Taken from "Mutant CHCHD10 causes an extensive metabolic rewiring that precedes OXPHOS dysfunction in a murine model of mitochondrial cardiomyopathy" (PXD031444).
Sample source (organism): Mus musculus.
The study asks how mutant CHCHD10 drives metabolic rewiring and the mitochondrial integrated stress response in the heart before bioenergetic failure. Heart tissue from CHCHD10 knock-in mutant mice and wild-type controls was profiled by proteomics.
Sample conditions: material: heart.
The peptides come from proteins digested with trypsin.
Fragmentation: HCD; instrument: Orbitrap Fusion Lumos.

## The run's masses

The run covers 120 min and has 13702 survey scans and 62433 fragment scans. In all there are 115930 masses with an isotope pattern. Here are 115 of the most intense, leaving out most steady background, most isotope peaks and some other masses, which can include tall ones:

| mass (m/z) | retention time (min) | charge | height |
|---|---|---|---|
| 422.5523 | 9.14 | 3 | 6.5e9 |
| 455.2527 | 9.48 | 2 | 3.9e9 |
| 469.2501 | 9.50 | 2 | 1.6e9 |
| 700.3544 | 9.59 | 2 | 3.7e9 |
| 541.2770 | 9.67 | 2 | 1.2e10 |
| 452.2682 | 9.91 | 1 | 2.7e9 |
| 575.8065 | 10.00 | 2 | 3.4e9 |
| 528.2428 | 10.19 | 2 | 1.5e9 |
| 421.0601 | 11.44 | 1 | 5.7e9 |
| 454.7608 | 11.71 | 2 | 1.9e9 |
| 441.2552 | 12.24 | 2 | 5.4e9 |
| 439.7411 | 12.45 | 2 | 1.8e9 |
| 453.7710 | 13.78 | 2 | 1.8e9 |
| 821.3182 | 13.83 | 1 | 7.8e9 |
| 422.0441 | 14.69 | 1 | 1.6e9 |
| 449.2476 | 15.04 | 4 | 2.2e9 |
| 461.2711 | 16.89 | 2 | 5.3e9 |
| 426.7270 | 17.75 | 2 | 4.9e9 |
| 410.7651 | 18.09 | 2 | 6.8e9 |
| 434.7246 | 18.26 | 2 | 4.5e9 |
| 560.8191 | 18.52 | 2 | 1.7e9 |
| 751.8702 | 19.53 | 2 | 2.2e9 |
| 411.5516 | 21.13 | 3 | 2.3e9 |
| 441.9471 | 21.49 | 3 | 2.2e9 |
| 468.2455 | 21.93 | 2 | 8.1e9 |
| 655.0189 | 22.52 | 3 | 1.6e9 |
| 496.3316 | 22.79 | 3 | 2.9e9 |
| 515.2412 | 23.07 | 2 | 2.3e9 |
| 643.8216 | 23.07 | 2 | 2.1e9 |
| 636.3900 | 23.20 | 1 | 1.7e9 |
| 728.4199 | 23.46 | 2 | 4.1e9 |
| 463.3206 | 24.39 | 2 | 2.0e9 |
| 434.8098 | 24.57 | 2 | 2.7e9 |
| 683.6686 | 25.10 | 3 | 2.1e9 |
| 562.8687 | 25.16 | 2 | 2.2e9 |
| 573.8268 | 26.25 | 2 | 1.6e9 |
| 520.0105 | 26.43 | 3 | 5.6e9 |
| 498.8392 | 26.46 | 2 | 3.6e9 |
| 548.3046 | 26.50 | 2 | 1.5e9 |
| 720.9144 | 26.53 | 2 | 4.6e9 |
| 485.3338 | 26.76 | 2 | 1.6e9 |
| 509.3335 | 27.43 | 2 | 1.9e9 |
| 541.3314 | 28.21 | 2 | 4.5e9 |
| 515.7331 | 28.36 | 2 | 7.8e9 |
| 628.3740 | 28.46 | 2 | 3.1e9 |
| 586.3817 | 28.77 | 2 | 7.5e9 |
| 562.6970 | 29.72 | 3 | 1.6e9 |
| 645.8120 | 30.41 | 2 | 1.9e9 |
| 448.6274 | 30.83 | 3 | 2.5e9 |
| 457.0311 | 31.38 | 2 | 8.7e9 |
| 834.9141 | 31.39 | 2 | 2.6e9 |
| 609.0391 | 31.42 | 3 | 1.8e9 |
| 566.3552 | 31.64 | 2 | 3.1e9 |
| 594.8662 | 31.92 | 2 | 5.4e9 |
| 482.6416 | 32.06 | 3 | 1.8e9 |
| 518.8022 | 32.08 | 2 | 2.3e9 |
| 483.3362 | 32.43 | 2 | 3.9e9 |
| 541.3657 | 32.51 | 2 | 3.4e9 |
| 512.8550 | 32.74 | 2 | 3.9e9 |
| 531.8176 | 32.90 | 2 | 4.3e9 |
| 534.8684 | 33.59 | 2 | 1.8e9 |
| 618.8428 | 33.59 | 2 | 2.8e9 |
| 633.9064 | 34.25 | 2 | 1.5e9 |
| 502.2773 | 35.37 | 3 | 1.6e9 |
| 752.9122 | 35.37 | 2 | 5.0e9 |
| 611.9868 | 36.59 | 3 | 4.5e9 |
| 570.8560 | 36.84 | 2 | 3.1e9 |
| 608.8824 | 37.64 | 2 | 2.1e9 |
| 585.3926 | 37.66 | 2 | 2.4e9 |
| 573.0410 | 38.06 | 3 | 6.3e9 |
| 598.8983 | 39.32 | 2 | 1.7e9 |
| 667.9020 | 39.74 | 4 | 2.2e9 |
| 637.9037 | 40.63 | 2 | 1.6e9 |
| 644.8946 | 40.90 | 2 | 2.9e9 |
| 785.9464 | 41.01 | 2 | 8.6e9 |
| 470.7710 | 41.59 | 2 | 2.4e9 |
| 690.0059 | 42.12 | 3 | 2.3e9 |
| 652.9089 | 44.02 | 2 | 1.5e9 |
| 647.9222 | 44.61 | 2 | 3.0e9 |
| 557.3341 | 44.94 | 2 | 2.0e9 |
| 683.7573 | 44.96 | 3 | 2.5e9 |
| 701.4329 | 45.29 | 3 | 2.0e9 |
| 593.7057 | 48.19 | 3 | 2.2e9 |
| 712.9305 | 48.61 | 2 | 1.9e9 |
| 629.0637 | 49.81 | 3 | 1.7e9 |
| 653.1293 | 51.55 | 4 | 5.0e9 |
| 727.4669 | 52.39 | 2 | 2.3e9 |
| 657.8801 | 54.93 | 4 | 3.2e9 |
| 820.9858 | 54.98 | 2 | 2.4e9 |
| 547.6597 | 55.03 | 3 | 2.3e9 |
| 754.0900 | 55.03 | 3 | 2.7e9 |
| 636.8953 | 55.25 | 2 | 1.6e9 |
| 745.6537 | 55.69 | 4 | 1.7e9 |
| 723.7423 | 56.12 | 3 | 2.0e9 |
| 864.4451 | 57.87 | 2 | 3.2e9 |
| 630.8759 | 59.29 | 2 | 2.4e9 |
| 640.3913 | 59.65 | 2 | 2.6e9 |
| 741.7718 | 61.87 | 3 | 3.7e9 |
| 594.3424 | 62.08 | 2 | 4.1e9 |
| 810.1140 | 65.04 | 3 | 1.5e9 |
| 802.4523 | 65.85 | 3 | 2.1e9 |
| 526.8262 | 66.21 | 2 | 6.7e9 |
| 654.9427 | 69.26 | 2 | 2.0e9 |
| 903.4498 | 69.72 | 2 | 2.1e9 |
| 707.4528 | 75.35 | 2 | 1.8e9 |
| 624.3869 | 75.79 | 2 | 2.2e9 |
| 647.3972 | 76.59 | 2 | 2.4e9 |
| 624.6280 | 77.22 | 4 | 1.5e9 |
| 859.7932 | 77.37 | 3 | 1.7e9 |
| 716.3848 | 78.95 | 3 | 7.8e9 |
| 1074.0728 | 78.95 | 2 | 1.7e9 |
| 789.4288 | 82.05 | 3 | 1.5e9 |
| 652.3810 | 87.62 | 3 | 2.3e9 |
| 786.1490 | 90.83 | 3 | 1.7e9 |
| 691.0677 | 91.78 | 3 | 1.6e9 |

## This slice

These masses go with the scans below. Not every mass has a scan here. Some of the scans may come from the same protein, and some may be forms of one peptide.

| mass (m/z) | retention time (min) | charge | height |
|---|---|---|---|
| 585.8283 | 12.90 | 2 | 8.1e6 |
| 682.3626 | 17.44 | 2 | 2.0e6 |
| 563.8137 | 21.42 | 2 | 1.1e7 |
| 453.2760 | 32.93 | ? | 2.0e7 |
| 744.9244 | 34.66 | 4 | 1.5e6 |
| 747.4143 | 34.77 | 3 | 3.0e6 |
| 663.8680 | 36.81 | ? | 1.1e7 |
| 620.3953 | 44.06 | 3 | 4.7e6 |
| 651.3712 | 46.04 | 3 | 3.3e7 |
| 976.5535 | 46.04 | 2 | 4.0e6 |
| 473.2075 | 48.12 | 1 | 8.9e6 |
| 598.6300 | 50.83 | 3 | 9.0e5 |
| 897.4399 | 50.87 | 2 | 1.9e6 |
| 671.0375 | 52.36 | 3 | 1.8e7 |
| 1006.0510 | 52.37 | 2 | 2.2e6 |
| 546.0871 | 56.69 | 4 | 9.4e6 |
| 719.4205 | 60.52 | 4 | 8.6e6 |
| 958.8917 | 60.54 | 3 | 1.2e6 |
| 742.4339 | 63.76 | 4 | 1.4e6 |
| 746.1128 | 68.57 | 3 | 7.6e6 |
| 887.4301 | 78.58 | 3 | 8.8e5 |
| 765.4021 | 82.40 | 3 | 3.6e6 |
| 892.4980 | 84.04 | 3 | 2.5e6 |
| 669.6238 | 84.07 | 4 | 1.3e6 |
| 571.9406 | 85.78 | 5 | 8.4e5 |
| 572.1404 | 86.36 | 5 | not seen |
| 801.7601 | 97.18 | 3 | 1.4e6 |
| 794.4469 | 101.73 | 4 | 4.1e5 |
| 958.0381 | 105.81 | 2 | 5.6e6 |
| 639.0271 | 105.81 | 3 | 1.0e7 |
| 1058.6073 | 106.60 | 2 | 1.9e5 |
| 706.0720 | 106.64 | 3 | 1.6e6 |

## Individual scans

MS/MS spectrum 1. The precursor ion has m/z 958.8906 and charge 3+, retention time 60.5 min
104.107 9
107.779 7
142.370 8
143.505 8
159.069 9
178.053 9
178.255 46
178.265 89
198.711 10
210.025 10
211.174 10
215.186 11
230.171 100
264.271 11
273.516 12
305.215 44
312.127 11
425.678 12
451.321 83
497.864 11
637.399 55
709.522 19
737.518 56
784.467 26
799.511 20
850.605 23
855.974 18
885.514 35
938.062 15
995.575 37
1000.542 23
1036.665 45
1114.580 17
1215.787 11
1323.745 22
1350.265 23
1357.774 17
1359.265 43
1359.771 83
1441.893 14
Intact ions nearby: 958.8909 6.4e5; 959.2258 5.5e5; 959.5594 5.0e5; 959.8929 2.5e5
Peptide matches:
- (+304.21)-K(+304.21)IADEK(+304.21)YNDTFWK(+304.21) (0.99)
Source protein: Endoplasmin (Hsp90b1, P08113)
Identified fragments:
305.215 whole tag
451.321 y1
637.399 y2
709.522 a1
737.518 b1
784.467 y3
799.511 b6++
850.605 b2
885.514 y4
938.062 b8++
995.575 b9++
1000.542 y5
1036.665 b4
1114.580 y6

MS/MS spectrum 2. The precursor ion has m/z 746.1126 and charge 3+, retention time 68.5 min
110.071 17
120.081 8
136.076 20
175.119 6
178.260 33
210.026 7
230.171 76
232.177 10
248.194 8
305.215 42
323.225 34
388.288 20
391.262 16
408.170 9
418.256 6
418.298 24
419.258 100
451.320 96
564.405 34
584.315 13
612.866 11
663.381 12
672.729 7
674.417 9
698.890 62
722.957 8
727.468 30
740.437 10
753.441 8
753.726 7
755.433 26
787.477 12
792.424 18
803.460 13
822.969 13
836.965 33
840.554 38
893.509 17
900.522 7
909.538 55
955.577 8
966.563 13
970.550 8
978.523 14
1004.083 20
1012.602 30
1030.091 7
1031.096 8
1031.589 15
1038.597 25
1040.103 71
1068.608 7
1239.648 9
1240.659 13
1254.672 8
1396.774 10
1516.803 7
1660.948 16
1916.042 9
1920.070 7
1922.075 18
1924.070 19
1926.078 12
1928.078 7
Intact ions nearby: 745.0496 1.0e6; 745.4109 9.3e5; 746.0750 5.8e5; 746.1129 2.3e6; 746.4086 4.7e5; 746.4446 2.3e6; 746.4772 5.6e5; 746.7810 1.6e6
Peptide matches:
- (+304.21)-NPFEK(+304.21)GDLYIK(+304.21) (0.99)
Source protein: DnaJ homolog subfamily A member 2 (Dnaja2, Q9QYJ0)
Identified fragments:
120.081 F immonium
136.076 Y immonium
305.215 whole tag
391.262 a1
419.258 b1
451.320 y1
564.405 y2
612.866 b5++
663.381 b3
698.890 b7++
722.957 y7++
727.468 y3
740.437 parent-NH3+++
755.433 b8++
787.477 y8++
792.424 b4
836.965 b9++
840.554 y4
893.509 b10++
909.538 y10++
955.577 y5
978.523 int PFEK(+304.21)GD
1012.602 y6
1396.774 b7

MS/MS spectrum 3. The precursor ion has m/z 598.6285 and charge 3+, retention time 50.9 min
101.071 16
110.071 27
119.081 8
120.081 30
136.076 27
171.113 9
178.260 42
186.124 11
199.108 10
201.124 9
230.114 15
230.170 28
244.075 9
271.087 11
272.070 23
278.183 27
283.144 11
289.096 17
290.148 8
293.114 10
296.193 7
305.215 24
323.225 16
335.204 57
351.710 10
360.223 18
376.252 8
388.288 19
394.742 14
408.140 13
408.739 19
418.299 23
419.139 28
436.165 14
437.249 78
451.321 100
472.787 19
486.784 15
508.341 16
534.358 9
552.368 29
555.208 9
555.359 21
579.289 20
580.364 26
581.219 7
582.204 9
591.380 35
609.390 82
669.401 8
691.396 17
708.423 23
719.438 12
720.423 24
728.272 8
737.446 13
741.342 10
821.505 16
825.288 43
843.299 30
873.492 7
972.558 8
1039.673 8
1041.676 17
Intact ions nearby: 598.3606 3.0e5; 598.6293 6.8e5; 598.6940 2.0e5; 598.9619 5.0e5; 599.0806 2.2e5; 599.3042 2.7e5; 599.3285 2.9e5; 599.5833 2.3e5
Peptide matches:
- QC(+57.02)FYEDITQGTK(+304.21) (0.99)
Source protein: Transmembrane emp24 domain-containing protein 7 (Tmed7, D3YZZ5)
Identified fragments:
101.071 a1
120.081 F immonium
136.076 Y immonium
230.114 int TQ
271.087 b2-H2O
272.070 b2-NH3
289.096 b2
293.114 int YE
296.193 y3-H2O++
305.215 whole tag
360.223 y4-H2O++
408.140 int YED
419.139 b3-NH3
436.165 b3
451.321 y1
534.358 y2-H2O
552.368 y2
555.208 int FYED
581.219 b4-H2O
582.204 b4-NH3
591.380 y3-H2O
609.390 y3
719.438 y4-H2O
720.423 y4-NH3
728.272 b5
737.446 y4
825.288 b6-H2O
843.299 b6

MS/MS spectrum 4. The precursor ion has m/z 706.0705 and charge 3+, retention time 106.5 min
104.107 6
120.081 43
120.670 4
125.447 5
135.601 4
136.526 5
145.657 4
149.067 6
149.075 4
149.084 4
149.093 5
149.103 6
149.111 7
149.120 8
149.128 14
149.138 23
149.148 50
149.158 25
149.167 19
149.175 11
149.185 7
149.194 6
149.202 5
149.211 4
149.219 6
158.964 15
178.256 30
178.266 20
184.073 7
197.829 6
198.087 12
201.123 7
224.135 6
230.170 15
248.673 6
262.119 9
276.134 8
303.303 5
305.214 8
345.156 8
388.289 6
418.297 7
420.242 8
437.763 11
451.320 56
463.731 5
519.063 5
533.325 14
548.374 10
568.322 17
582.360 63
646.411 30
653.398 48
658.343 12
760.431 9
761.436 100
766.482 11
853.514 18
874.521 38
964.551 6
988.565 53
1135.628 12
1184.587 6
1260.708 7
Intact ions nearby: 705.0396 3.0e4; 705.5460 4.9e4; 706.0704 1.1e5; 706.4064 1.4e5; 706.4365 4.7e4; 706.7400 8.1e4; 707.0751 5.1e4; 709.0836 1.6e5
Peptide matches:
- (+304.21)-DLLDLNFQSLAMK(+304.21) (0.99)
Source protein: RelA-associated inhibitor (Ppp1r13l, Q5I1X5)
Identified fragments:
120.081 F immonium
201.123 int SL
262.119 int NF
276.134 int FQ
305.214 whole tag
420.242 b1
451.320 y1
533.325 b2
582.360 y2
646.411 b3
653.398 y3
761.436 b4
766.482 y4
853.514 y5
874.521 b5
964.551 y6-NH3
988.565 b6
1135.628 b7

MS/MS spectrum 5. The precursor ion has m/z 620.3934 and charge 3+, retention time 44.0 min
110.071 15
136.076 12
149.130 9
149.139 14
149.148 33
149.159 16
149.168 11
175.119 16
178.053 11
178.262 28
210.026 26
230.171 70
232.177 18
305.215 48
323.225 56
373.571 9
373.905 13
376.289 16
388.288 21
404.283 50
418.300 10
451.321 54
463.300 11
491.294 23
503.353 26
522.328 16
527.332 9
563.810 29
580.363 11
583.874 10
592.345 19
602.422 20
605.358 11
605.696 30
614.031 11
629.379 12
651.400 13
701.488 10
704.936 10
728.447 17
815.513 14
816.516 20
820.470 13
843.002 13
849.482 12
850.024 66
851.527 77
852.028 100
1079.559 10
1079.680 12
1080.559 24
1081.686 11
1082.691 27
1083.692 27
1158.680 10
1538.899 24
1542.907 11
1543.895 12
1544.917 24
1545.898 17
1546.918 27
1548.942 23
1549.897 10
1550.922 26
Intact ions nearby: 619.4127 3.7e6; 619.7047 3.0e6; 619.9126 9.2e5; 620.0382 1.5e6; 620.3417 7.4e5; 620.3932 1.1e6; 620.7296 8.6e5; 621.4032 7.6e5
Peptide matches:
- (+304.21)-VVVVDC(+57.02)K(+304.21)K(+304.21) (0.99)
Source protein: Mitochondrial import inner membrane translocase subunit TIM50 (Timm50, Q9D880)
Identified fragments:
305.215 whole tag
376.289 a1
404.283 b1
451.321 y1
503.353 b2
522.328 y3++
602.422 b3
629.379 y5++
701.488 b4
704.936 b7++
728.447 y7++
816.516 b5
1158.680 y4

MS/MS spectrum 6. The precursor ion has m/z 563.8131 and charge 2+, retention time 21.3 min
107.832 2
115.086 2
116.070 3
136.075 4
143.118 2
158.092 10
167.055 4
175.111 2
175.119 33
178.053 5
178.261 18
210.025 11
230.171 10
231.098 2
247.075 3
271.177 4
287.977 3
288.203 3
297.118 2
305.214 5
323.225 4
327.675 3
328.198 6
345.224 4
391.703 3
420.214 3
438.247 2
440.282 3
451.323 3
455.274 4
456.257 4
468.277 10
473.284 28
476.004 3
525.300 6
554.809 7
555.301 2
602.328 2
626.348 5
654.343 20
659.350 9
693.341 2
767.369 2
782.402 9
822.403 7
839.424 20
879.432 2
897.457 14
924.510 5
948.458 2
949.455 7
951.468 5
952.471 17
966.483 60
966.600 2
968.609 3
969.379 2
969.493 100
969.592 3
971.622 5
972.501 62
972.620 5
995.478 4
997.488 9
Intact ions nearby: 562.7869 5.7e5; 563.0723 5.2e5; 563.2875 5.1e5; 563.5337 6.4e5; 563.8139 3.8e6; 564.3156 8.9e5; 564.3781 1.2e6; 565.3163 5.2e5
Peptide matches:
- (+304.21)-YGEQGLR (0.99)
Source protein: DnaJ homolog subfamily A member 2 (Dnaja2, Q9QYJ0)
Identified fragments:
136.075 Y immonium
158.092 y1-NH3
175.119 y1
271.177 y2-NH3
288.203 y2
305.214 whole tag
328.198 y3-NH3
345.224 y3
440.282 a1
455.274 y4-H2O
456.257 y4-NH3
468.277 b1
473.284 y4
525.300 b2
554.809 parent-H2O++
555.301 parent-NH3++
602.328 y5
626.348 a3
654.343 b3
659.350 y6
782.402 b4
822.403 b5-NH3
839.424 b5

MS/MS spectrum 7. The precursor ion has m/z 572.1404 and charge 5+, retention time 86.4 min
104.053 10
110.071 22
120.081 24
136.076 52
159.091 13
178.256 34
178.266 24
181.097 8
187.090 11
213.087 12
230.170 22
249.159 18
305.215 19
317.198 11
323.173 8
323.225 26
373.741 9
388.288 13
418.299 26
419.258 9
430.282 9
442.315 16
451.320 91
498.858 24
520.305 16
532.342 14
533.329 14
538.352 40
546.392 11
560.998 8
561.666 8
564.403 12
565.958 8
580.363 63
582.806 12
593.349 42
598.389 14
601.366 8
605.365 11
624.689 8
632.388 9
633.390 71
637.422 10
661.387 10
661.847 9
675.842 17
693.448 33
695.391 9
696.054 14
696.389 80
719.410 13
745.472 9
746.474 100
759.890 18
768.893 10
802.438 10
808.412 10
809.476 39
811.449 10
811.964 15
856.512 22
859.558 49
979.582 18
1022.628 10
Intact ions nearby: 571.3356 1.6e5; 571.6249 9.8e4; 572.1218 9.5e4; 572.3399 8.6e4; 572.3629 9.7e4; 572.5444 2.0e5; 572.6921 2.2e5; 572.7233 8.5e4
Peptide matches:
- (+304.21)-LYDILGVPPGASENELK(+304.21)K(+304.21) picked at isotope +1 (0.70)
- (+304.21)-LYDILGVPPGASEN(+0.98)ELK(+304.21)K(+304.21) (0.05)
The 1 Da shift has two readings: isotope or deamidation.
Source protein: DnaJ homolog subfamily A member 2 (Dnaja2, Q9QYJ0), if the peptide is right
Identified fragments (best match):
136.076 Y immonium
305.215 whole tag
323.173 int PPGA
418.299 b1
442.315 y2++
451.320 y1
498.858 y3++
560.998 y10+++
593.349 y11+++
696.389 b3
809.476 b4
979.582 b6

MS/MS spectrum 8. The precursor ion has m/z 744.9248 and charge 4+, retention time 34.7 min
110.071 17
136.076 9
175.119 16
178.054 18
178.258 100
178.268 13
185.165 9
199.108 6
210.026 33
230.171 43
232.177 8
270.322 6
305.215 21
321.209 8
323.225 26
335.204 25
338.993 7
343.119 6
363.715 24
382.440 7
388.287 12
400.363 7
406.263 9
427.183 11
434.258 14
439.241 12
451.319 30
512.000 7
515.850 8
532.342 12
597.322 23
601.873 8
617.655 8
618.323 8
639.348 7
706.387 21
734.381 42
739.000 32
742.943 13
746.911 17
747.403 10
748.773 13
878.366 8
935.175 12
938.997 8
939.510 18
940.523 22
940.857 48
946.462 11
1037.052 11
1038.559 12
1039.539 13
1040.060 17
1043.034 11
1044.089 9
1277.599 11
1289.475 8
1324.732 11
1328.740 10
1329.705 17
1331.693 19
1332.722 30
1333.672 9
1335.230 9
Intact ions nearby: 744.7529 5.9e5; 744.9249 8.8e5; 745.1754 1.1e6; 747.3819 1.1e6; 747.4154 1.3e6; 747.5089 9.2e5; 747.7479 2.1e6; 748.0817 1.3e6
Peptide matches:
- (+304.21)-EYHPDK(+304.21)NPNAGDK(+304.21)FK(+304.21) (0.99)
Source protein: DnaJ homolog subfamily A member 2 (Dnaja2, Q9QYJ0)
Identified fragments:
110.071 H immonium
136.076 Y immonium
305.215 whole tag
406.263 a1
434.258 b1
451.319 y1
515.850 y3++
597.322 b2
601.873 y5++
706.387 a3
734.381 b3
742.943 y8++
746.911 b7++
946.462 b5

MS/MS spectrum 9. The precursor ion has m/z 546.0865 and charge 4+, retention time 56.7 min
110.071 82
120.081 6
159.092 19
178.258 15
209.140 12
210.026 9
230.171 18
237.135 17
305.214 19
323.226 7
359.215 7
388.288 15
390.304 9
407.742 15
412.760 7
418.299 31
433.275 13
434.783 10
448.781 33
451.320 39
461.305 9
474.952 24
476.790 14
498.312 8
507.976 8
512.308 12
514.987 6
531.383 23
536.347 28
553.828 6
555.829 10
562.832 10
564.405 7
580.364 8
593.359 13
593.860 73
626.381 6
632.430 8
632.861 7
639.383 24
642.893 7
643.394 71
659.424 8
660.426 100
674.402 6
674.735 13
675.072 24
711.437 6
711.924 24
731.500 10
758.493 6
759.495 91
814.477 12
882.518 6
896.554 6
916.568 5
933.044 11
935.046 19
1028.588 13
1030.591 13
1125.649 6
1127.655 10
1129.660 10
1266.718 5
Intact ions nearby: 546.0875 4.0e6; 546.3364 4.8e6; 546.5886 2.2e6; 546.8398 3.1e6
Peptide matches:
- (+304.21)-ILEVHVDK(+304.21)GMK(+304.21) (0.99)
Source protein: DnaJ homolog subfamily A member 2 (Dnaja2, Q9QYJ0)
Identified fragments:
110.071 H immonium
209.140 int VH-CO
237.135 int VH
305.214 whole tag
390.304 a1
418.299 b1
448.781 b5++
451.320 y1
474.952 y7+++
498.312 b6++
507.976 y8+++
514.987 b8+++
531.383 b2
536.347 y4++
555.829 b7++
593.860 y5++
632.430 a3
639.383 y3
643.394 y6++
660.426 b3
711.924 y7++
731.500 a4
759.495 b4
882.518 y10++
896.554 b5

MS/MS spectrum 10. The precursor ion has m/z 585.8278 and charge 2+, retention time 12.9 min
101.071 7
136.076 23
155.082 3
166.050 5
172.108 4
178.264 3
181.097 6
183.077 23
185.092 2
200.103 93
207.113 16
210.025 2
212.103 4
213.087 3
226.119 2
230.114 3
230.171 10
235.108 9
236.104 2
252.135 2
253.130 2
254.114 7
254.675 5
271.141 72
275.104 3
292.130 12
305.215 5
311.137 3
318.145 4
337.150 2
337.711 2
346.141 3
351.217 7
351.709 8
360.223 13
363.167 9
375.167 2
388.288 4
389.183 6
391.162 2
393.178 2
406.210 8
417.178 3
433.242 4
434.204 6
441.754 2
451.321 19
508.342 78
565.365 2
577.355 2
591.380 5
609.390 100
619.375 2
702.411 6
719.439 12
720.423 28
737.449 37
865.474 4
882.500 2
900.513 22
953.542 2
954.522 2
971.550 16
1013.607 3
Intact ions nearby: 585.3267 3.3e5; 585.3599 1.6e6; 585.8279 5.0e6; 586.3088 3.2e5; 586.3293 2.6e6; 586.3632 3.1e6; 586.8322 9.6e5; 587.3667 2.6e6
Peptide matches:
- AQAYQTGK(+304.21) (0.99)
Source protein: Endoplasmin (Hsp90b1, P08113)
Identified fragments:
101.071 Q immonium
136.076 Y immonium
172.108 a2
183.077 b2-NH3
200.103 b2
207.113 int AY-CO
212.103 int QT-H2O
230.114 int QT
235.108 int AY
253.130 b3-H2O
254.114 b3-NH3
271.141 b3
292.130 int YQ
305.215 whole tag
360.223 y4-H2O++
363.167 int QAY
375.167 int YQT-H2O
393.178 int YQT
406.210 a4
417.178 b4-NH3
434.204 b4
441.754 y5-H2O++
451.321 y1
508.342 y2
591.380 y3-H2O
609.390 y3
719.439 y4-H2O
720.423 y4-NH3
737.449 y4
882.500 y5-H2O
900.513 y5
953.542 y6-H2O
954.522 y6-NH3
971.550 y6

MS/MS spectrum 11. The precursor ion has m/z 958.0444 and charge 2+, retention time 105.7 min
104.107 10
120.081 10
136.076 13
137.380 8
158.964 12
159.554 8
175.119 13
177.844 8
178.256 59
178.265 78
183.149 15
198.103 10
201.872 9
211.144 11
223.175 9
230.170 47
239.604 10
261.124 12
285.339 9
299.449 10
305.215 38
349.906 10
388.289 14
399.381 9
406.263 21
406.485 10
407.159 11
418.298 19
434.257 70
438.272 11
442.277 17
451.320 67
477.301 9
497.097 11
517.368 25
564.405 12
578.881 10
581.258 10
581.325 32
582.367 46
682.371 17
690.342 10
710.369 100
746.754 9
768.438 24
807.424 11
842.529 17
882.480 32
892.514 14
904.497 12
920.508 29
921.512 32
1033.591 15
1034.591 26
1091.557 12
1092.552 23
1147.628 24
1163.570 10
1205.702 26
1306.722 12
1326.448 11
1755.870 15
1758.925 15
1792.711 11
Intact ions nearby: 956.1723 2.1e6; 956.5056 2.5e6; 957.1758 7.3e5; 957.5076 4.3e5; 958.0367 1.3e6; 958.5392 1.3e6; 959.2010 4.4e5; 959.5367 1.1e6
Peptide matches:
- (+304.21)-EFEPLLNWMK(+304.21) (0.90)
Source protein: Endoplasmin (Hsp90b1, P08113)
Identified fragments:
120.081 F immonium
305.215 whole tag
406.263 a1
434.257 b1
438.272 int PLLN
451.320 y1
581.325 b2
582.367 y2
682.371 a3
710.369 b3
768.438 y3
807.424 b4
882.480 y4
892.514 a5
920.508 b5
921.512 b5 isotope
1033.591 b6
1147.628 b7
1205.702 y7

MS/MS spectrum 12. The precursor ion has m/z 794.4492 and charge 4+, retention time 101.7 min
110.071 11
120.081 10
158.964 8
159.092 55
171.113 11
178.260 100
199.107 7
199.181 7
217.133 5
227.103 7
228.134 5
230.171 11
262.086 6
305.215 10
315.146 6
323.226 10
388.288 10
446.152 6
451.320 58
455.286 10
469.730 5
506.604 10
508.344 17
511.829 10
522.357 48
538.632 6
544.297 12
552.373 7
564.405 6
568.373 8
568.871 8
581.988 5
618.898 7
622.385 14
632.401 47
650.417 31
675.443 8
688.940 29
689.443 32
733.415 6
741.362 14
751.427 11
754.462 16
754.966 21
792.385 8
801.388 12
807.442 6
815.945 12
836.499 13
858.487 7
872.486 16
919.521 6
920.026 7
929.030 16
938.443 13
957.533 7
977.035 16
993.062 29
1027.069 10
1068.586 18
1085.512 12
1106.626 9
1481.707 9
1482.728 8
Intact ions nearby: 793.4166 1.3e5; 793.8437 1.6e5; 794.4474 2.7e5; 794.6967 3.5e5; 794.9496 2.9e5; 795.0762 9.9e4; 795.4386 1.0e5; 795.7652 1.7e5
Peptide matches:
- (+304.21)-K(+304.21)GDILQIMSQDDVTWWQAK(+304.21) (0.90)
Source protein: MAGUK p55 subfamily member 7 (Mpp7, Q8BVD5)
Identified fragments:
159.092 W immonium
305.215 whole tag
446.152 int SQDD
451.320 y1
455.286 b3++
511.829 b4++
522.357 y2
568.373 b5++
568.871 b5++ isotope
632.401 b6++
650.417 y3
688.940 b7++
689.443 b7++ isotope
754.462 b8++
754.966 b8++ isotope
836.499 y4
919.521 b11++
920.026 b11++ isotope
977.035 b12++
1068.586 b14-NH3++

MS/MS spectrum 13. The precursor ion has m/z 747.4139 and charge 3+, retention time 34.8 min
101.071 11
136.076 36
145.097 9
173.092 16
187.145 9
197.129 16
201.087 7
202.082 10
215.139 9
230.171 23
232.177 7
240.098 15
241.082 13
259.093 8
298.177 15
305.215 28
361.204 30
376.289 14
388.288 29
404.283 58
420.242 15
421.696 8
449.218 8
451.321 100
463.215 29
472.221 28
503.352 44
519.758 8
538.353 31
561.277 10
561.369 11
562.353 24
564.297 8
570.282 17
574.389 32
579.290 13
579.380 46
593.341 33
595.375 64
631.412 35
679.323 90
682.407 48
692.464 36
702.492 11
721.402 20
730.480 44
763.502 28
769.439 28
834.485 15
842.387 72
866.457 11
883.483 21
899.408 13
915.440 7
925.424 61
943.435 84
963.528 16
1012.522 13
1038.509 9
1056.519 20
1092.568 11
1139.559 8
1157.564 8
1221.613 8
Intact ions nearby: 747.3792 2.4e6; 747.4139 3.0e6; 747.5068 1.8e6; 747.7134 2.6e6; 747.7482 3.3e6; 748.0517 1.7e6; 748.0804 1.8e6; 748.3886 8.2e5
Peptide matches:
- C(+57.02)K(+304.21)QLEEEQQALQK(+304.21) (0.99)
Source protein: Tropomyosin beta chain (Tpm2, P58774)
Identified fragments:
101.071 Q immonium
305.215 whole tag
361.204 b3++
451.321 y1
561.369 y2-H2O
562.353 y2-NH3
579.380 y2
593.341 b2
692.464 y3
721.402 b3
763.502 y4
834.485 b4
963.528 b5
1092.568 b6
1221.613 b7

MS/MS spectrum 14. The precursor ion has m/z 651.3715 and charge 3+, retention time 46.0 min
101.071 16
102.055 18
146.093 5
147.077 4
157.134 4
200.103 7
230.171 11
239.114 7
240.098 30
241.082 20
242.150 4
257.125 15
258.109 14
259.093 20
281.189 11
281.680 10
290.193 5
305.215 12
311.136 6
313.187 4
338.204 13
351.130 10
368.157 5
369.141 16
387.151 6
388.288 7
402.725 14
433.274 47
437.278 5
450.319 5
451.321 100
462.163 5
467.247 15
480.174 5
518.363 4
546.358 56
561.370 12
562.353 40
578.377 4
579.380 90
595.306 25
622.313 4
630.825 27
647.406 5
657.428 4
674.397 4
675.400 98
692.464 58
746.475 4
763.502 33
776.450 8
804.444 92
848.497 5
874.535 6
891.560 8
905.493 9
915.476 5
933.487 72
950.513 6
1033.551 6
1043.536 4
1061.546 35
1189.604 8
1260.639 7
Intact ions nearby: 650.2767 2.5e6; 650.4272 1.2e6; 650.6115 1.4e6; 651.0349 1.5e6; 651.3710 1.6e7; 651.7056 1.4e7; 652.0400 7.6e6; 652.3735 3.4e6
Relative to scan 13, the neutral mass is about 288.13 Da lighter. The peaks in common include that scan's y1, y2, y3 and y4. Shifted by that mass: scan 13's b3 to 433.274 (b1 here), b4 to 546.358 (b2 here), b5 to 675.400 (b3 here), b6 to 804.444 (b4 here), b7 to 933.487 (b5 here).
Peptide matches:
- (+304.21)-QLEEEQQALQK(+304.21) (0.99)
Source protein: Tropomyosin beta chain (Tpm2, P58774)
Identified fragments:
101.071 Q immonium
102.055 E immonium
200.103 int QA
240.098 int EQ-H2O
241.082 int EE-H2O
242.150 int LQ
257.125 int QQ
258.109 int EQ
259.093 int EE
281.680 y2-NH3++
290.193 y2++
305.215 whole tag
313.187 int QAL
369.141 int EEQ-H2O
387.151 int EEQ
433.274 b1
451.321 y1
518.363 a2
546.358 b2
561.370 y2-H2O
562.353 y2-NH3
579.380 y2
647.406 a3
675.400 b3
692.464 y3
746.475 y4-NH3
763.502 y4
776.450 a4
804.444 b4
874.535 y5-NH3
891.560 y5
905.493 a5
915.476 b5-H2O
933.487 b5
1033.551 a6
1043.536 b6-H2O
1061.546 b6
1189.604 b7
1260.639 b8

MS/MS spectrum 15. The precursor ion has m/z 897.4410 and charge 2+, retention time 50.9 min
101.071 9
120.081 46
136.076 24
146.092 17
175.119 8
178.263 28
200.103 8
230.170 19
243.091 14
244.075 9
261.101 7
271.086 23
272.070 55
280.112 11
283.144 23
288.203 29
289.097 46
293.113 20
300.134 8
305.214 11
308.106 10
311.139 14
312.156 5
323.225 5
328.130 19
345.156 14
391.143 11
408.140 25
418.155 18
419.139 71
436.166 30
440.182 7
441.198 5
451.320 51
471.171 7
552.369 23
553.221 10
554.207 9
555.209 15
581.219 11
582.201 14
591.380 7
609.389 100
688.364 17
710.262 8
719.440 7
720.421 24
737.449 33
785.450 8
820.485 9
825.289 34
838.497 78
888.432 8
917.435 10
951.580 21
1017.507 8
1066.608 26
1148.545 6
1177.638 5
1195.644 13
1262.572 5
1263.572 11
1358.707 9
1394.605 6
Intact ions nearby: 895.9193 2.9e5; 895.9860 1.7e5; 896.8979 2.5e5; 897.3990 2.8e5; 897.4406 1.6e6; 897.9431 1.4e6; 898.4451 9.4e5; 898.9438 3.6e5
The same neutral mass as scan 3, at another charge and at about the same time. The peaks in common include scan 3's b2, b3, y1, y2, y3 and y4.
Peptide matches:
- QC(+57.02)FYEDITQGTK(+304.21) (0.99)
Source protein: Transmembrane emp24 domain-containing protein 7 (Tmed7, D3YZZ5)
Identified fragments:
101.071 a1
120.081 F immonium
136.076 Y immonium
261.101 a2
271.086 b2-H2O
272.070 b2-NH3
280.112 int C(+57.02)F-CO
283.144 int FY-CO
289.097 b2
293.113 int YE
305.214 whole tag
308.106 int C(+57.02)F
311.139 int FY
408.140 int YED
418.155 b3-H2O
419.139 b3-NH3
436.166 b3
440.182 int FYE
451.320 y1
471.171 int C(+57.02)FY
552.369 y2
555.209 int FYED
581.219 b4-H2O
582.201 b4-NH3
591.380 y3-H2O
609.389 y3
710.262 b5-H2O
719.440 y4-H2O
720.421 y4-NH3
737.449 y4
820.485 y5-H2O
825.289 b6-H2O
838.497 y5
888.432 parent-H2O++
951.580 y6
1066.608 y7
1177.638 y8-H2O
1195.644 y8
1358.707 y9

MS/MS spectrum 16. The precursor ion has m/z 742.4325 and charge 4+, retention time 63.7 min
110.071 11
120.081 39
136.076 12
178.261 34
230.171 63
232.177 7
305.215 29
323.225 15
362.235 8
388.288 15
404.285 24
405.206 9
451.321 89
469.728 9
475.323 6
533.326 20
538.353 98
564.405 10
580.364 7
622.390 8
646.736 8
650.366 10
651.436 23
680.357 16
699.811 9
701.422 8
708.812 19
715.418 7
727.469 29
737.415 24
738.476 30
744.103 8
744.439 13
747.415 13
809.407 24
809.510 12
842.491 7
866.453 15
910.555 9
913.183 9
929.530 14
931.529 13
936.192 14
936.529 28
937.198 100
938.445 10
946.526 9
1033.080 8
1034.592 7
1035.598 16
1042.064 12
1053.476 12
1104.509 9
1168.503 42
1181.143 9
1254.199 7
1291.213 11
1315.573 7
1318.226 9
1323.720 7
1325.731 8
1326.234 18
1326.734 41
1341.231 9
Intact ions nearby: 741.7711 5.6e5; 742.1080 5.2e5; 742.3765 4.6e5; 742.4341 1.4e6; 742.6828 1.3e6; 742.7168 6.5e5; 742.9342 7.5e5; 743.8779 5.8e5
Peptide matches:
- (+304.21)-GLFDEYGSK(+304.21)K(+304.21)SDYIK(+304.21) (0.99)
Source protein: Endoplasmin (Hsp90b1, P08113)
Identified fragments:
120.081 F immonium
136.076 Y immonium
305.215 whole tag
362.235 b1
451.321 y1
475.323 b2
564.405 y2
622.390 b3
646.736 y9+++
727.469 y3
737.415 b4
744.103 y11+++
744.439 y11+++ isotope
747.415 b12+++
842.491 y4
866.453 b5
929.530 y5

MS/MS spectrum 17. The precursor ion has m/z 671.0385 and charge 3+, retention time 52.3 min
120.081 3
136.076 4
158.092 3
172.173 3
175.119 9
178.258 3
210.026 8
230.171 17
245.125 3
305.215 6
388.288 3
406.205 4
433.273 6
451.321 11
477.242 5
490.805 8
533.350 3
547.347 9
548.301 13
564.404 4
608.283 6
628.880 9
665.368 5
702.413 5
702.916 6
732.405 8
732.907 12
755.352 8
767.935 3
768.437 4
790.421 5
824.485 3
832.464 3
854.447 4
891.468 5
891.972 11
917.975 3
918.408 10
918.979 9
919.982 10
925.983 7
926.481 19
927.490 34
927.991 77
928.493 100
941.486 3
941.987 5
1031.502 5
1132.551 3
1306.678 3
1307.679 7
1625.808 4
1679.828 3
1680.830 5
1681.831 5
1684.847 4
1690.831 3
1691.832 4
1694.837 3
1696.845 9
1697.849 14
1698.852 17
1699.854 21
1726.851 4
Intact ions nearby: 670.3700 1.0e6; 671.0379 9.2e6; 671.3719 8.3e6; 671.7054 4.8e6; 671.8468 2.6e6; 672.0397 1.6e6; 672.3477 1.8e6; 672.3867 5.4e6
Peptide matches:
- (+304.21)-QDK(+304.21)IYFMAGSSR (0.99)
Source protein: Endoplasmin (Hsp90b1, P08113)
Identified fragments:
120.081 F immonium
136.076 Y immonium
158.092 y1-NH3
175.119 y1
245.125 y2-NH3
305.215 whole tag
406.205 y4
433.273 b1
477.242 y5
490.805 b3++
547.347 b4++
548.301 b2
608.283 y6
628.880 b5++
702.413 b6++
702.916 b6++ isotope
732.405 y10++
732.907 y10++ isotope
755.352 y7
767.935 b7++
768.437 b7++ isotope
824.485 int DK(+304.21)IY
918.408 y8
1031.502 y9

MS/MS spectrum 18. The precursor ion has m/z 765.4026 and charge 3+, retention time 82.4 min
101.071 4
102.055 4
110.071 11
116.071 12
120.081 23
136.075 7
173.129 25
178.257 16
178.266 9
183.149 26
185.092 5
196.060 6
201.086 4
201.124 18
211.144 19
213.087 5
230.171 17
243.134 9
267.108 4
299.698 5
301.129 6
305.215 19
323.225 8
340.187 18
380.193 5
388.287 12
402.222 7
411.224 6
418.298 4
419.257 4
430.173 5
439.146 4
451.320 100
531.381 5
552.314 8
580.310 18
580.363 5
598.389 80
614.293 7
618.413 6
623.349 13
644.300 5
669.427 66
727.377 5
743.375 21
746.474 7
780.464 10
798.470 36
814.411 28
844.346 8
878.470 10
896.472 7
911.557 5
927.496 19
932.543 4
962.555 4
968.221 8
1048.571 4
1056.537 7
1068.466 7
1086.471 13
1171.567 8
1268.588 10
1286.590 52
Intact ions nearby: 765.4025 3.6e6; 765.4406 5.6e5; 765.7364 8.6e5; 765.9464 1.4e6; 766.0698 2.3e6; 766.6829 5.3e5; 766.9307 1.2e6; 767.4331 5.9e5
Peptide matches:
- TVLEHYALEDDPLEAFK(+304.21) (0.99)
Source protein: Mitochondrial import inner membrane translocase subunit TIM50 (Timm50, Q9D880)
Identified fragments:
102.055 E immonium
110.071 H immonium
120.081 F immonium
136.075 Y immonium
173.129 a2
183.149 int PL-CO
185.092 int DP-CO
201.086 int EA
201.124 b2
211.144 int PL
213.087 int DP
243.134 int LE
267.108 int EH
299.698 y2++
301.129 int HY
305.215 whole tag
340.187 int PLE
380.193 int LEH
411.224 int PLEA
430.173 int EHY
451.320 y1
552.314 a5
580.310 b5
598.389 y2
669.427 y3
743.375 b6
780.464 y4-H2O
798.470 y4
814.411 b7
911.557 y5
927.496 b8
1056.537 b9
1171.567 b10
1268.588 b11-H2O
1286.590 b11

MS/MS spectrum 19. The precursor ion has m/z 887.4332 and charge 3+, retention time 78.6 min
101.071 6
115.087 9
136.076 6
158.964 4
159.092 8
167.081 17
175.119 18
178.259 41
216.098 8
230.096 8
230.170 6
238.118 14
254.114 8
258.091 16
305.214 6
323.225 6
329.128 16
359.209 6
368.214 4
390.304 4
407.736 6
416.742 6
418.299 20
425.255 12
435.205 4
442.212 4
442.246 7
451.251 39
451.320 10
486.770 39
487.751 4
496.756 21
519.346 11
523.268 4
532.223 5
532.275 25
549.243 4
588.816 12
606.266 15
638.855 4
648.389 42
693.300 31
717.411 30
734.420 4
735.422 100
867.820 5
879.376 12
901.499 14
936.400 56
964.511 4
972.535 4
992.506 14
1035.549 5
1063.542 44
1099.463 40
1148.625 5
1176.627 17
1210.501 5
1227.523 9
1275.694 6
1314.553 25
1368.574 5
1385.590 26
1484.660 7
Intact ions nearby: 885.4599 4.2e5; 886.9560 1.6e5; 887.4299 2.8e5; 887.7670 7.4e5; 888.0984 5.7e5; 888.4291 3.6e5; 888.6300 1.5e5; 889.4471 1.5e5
Peptide matches:
- (+304.21)-LTESPC(+57.02)ALVASQYGWSGNMER (0.99)
Source protein: Endoplasmin (Hsp90b1, P08113)
Identified fragments:
101.071 Q immonium
136.076 Y immonium
159.092 W immonium
175.119 y1
216.098 int SQ
230.096 int PC(+57.02)-CO
258.091 int PC(+57.02)
305.214 whole tag
329.128 int PC(+57.02)A
390.304 a1
418.299 b1
435.205 y3
442.212 int PC(+57.02)AL
519.346 b2
532.223 y4-NH3
549.243 y4
606.266 y5
648.389 b3
693.300 y6
717.411 b4-H2O
735.422 b4
879.376 y7
936.400 y8
964.511 a6
992.506 b6
1035.549 a7
1063.542 b7
1099.463 y9
1148.625 a8
1176.627 b8
1210.501 y10-NH3
1227.523 y10
1275.694 b9
1314.553 y11
1368.574 y12-NH3
1385.590 y12
1484.660 y13

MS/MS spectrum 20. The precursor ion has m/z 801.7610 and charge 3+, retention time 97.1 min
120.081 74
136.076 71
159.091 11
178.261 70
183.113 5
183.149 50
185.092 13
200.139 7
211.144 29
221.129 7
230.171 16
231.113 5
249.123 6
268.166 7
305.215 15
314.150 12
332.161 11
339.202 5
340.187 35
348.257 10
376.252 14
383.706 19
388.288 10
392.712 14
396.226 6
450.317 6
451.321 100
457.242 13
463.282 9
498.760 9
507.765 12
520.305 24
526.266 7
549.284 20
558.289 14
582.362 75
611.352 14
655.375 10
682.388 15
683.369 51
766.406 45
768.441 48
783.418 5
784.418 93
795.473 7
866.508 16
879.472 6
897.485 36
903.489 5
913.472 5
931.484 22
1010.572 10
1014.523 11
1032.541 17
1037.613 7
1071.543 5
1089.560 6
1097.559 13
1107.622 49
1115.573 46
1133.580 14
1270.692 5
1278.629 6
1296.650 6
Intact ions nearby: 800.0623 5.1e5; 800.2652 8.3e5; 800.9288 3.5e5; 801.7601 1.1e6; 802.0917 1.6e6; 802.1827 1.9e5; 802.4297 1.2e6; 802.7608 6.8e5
Peptide matches:
- (+304.21)-ASGYTFTTYPIEWMK(+304.21) (0.99)
Source protein: Immunoglobulin heavy variable 1-47 (Ighv1-47, A0A0A6YY41)
Identified fragments:
120.081 F immonium
136.076 Y immonium
159.091 W immonium
183.149 int PI-CO
211.144 int PI
221.129 int TF-CO
231.113 int TF-H2O
249.123 int TF
305.215 whole tag
340.187 int PIE
348.257 a1
376.252 b1
451.321 y1
463.282 b2
520.305 b3
526.266 int PIEW
582.362 y2
655.375 a4
683.369 b4
766.406 b5-H2O
768.441 y3
784.418 b5
879.472 y4-H2O
897.485 y4
903.489 a6
913.472 b6-H2O
931.484 b6
1010.572 y5
1014.523 y14++
1032.541 b7
1107.622 y6
1115.573 b8-H2O
1133.580 b8
1270.692 y7
1278.629 b9-H2O
1296.650 b9

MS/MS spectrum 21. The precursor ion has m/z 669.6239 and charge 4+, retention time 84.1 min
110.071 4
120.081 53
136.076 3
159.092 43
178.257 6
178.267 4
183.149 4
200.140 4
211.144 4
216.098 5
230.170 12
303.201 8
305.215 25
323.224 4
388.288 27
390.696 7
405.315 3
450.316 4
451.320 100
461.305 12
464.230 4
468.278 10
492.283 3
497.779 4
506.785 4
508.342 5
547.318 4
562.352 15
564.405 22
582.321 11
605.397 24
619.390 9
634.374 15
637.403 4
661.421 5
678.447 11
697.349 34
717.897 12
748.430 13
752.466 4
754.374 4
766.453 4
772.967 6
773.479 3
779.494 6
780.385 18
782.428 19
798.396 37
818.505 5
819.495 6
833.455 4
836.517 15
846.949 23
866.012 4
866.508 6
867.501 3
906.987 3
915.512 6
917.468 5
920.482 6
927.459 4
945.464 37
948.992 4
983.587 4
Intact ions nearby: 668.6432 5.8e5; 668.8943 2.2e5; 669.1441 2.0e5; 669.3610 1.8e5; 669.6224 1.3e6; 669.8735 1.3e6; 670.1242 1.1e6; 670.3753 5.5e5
Peptide matches:
- (+304.21)-YNDTFWK(+304.21)EFGTNIK(+304.21) (0.99)
Source protein: Endoplasmin (Hsp90b1, P08113)
Identified fragments:
120.081 F immonium
136.076 Y immonium
159.092 W immonium
216.098 int TN
305.215 whole tag
451.320 y1
468.278 b1
562.352 int K(+304.21)E
564.405 y2
582.321 b2
619.390 int WK(+304.21)
661.421 y3-NH3
678.447 y3
697.349 b3
748.430 int WK(+304.21)E
766.453 int FWK(+304.21)
772.967 y8++
779.494 y4
780.385 b4-H2O
782.428 b7++
798.396 b4
818.505 y5-H2O
819.495 y5-NH3
836.517 y5
846.949 b8++
866.012 y9++
866.508 y9++ isotope
867.501 int TFWK(+304.21)
917.468 a5
920.482 b9++
927.459 b5-H2O
945.464 b5
948.992 b10++
983.587 y6

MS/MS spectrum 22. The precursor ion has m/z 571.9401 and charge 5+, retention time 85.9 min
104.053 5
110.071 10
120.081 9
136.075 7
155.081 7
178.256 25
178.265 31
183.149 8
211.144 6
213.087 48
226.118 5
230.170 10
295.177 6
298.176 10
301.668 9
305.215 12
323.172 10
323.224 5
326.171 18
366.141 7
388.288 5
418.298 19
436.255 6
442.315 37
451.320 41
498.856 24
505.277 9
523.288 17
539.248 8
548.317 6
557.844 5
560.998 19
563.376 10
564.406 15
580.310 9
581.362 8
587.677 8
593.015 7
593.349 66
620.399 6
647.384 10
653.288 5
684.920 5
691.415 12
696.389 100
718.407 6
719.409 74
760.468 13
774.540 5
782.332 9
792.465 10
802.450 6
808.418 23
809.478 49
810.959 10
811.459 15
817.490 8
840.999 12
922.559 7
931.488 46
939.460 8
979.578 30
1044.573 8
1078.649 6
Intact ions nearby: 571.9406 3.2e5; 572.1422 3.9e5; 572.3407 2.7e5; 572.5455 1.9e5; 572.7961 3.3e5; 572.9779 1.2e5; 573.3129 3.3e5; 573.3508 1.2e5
Peptide matches:
- (+304.21)-LYDILGVPPGASENELK(+304.21)K(+304.21) (0.99)
Source protein: DnaJ homolog subfamily A member 2 (Dnaja2, Q9QYJ0)
Identified fragments:
136.075 Y immonium
155.081 int PG
226.118 int PGA
305.215 whole tag
323.172 int PPGA
418.298 b1
442.315 y2++
451.320 y1
498.856 y3++
539.248 int PPGASE
560.998 y10+++
563.376 y4++
581.362 b2
593.349 y11+++
620.399 y5++
684.920 y6++
696.389 b3
792.465 y9++
809.478 b4
840.999 y10++
922.559 b5
979.578 b6
1078.649 b7
Apparently also in the isolation window: (+304.21)-GSMIDMPLLK(+304.21) (3+), giving y2 564.406, b3 580.310, y4 774.540, b5 808.418, b6 939.460

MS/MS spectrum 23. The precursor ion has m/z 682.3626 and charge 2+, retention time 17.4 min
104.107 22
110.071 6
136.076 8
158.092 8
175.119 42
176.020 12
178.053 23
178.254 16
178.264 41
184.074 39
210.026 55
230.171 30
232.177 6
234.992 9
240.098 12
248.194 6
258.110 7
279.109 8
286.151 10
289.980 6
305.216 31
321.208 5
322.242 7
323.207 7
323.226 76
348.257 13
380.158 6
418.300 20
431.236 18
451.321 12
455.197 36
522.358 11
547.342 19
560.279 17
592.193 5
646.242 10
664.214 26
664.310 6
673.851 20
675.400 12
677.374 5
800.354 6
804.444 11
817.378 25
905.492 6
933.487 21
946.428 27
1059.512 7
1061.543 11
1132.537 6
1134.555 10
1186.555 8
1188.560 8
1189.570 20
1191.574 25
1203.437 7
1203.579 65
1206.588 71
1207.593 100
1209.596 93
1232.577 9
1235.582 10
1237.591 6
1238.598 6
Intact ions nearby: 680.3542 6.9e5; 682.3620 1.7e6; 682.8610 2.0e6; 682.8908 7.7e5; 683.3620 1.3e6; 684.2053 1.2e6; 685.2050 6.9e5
Peptide matches:
- (+304.21)-LEQEEQQR (0.99)
Source protein: Mitochondrial import inner membrane translocase subunit TIM50 (Timm50, Q9D880)
Identified fragments:
158.092 y1-NH3
175.119 y1
286.151 y2-NH3
305.216 whole tag
418.300 b1
431.236 y3
547.342 b2
560.279 y4
673.851 parent-NH3++
675.400 b3
800.354 y6-NH3
804.444 b4
817.378 y6
905.492 a5
933.487 b5
946.428 y7
1061.543 b6

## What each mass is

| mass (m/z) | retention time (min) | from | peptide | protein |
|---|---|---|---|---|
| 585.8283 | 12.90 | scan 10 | AQAYQTGK(+304.21) | Hsp90b1 |
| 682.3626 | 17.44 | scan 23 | (+304.21)-LEQEEQQR | Timm50 |
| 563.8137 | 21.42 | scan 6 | (+304.21)-YGEQGLR | Dnaja2 |
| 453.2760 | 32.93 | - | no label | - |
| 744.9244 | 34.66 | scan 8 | (+304.21)-EYHPDK(+304.21)NPNAGDK(+304.21)FK(+304.21) | Dnaja2 |
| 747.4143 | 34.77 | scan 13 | C(+57.02)K(+304.21)QLEEEQQALQK(+304.21) | Tpm2 |
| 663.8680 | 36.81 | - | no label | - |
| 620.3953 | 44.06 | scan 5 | (+304.21)-VVVVDC(+57.02)K(+304.21)K(+304.21) | Timm50 |
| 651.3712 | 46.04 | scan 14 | (+304.21)-QLEEEQQALQK(+304.21) | Tpm2 |
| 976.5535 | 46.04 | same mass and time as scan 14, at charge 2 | (+304.21)-QLEEEQQALQK(+304.21) | Tpm2 |
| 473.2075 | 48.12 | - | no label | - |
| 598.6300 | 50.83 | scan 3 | QC(+57.02)FYEDITQGTK(+304.21) | Tmed7 |
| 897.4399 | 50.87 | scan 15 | QC(+57.02)FYEDITQGTK(+304.21) | Tmed7 |
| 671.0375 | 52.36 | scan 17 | (+304.21)-QDK(+304.21)IYFMAGSSR | Hsp90b1 |
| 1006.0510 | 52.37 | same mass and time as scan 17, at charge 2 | (+304.21)-QDK(+304.21)IYFMAGSSR | Hsp90b1 |
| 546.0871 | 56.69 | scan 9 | (+304.21)-ILEVHVDK(+304.21)GMK(+304.21) | Dnaja2 |
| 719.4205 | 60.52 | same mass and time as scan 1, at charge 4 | (+304.21)-K(+304.21)IADEK(+304.21)YNDTFWK(+304.21) | Hsp90b1 |
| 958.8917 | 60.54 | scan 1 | (+304.21)-K(+304.21)IADEK(+304.21)YNDTFWK(+304.21) | Hsp90b1 |
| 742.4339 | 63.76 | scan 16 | (+304.21)-GLFDEYGSK(+304.21)K(+304.21)SDYIK(+304.21) | Hsp90b1 |
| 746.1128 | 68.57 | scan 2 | (+304.21)-NPFEK(+304.21)GDLYIK(+304.21) | Dnaja2 |
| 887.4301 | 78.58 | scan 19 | (+304.21)-LTESPC(+57.02)ALVASQYGWSGNMER | Hsp90b1 |
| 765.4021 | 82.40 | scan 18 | TVLEHYALEDDPLEAFK(+304.21) | Timm50 |
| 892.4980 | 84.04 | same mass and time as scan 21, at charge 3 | (+304.21)-YNDTFWK(+304.21)EFGTNIK(+304.21) | Hsp90b1 |
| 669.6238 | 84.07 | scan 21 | (+304.21)-YNDTFWK(+304.21)EFGTNIK(+304.21) | Hsp90b1 |
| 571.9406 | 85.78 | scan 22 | (+304.21)-LYDILGVPPGASENELK(+304.21)K(+304.21) | Dnaja2 |
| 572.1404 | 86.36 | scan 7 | (+304.21)-LYDILGVPPGASENELK(+304.21)K(+304.21) picked at isotope +1 (uncertain) | Dnaja2, if the peptide is right |
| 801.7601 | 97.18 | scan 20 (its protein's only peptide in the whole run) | (+304.21)-ASGYTFTTYPIEWMK(+304.21) | Ighv1-47 (rests on one peptide) |
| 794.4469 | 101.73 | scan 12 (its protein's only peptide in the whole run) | (+304.21)-K(+304.21)GDILQIMSQDDVTWWQAK(+304.21) | Mpp7 (rests on one peptide) |
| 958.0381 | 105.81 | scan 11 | (+304.21)-EFEPLLNWMK(+304.21) | Hsp90b1 |
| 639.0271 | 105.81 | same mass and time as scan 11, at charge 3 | (+304.21)-EFEPLLNWMK(+304.21) | Hsp90b1 |
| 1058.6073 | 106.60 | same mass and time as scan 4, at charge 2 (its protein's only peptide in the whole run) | (+304.21)-DLLDLNFQSLAMK(+304.21) | Ppp1r13l (rests on one peptide) |
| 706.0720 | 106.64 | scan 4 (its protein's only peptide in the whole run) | (+304.21)-DLLDLNFQSLAMK(+304.21) | Ppp1r13l (rests on one peptide) |

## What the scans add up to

- Scans 1, 10, 11, 16, 17, 19 and 21: 7 peptides of Endoplasmin (Hsp90b1, P08113). These scans cover residues 396-410, 474-493, 535-546, 614-623, 640-660 and 664-671 of its 802 residues.
- Scans 2, 6, 8, 9 and 22: 5 peptides of DnaJ homolog subfamily A member 2 (Dnaja2, Q9QYJ0). These scans cover residues 9-26, 34-48, 69-75, 216-226 and 322-332 of its 412 residues. Scan 7 may belong here too.
- Scans 5, 18 and 23: 3 peptides of Mitochondrial import inner membrane translocase subunit TIM50 (Timm50, Q9D880). These scans cover residues 244-251, 296-312 and 318-325 of its 353 residues.
- Scans 13 and 14: 2 peptides of Tropomyosin beta chain (Tpm2, P58774). These scans cover residues 36-48 of its 284 residues.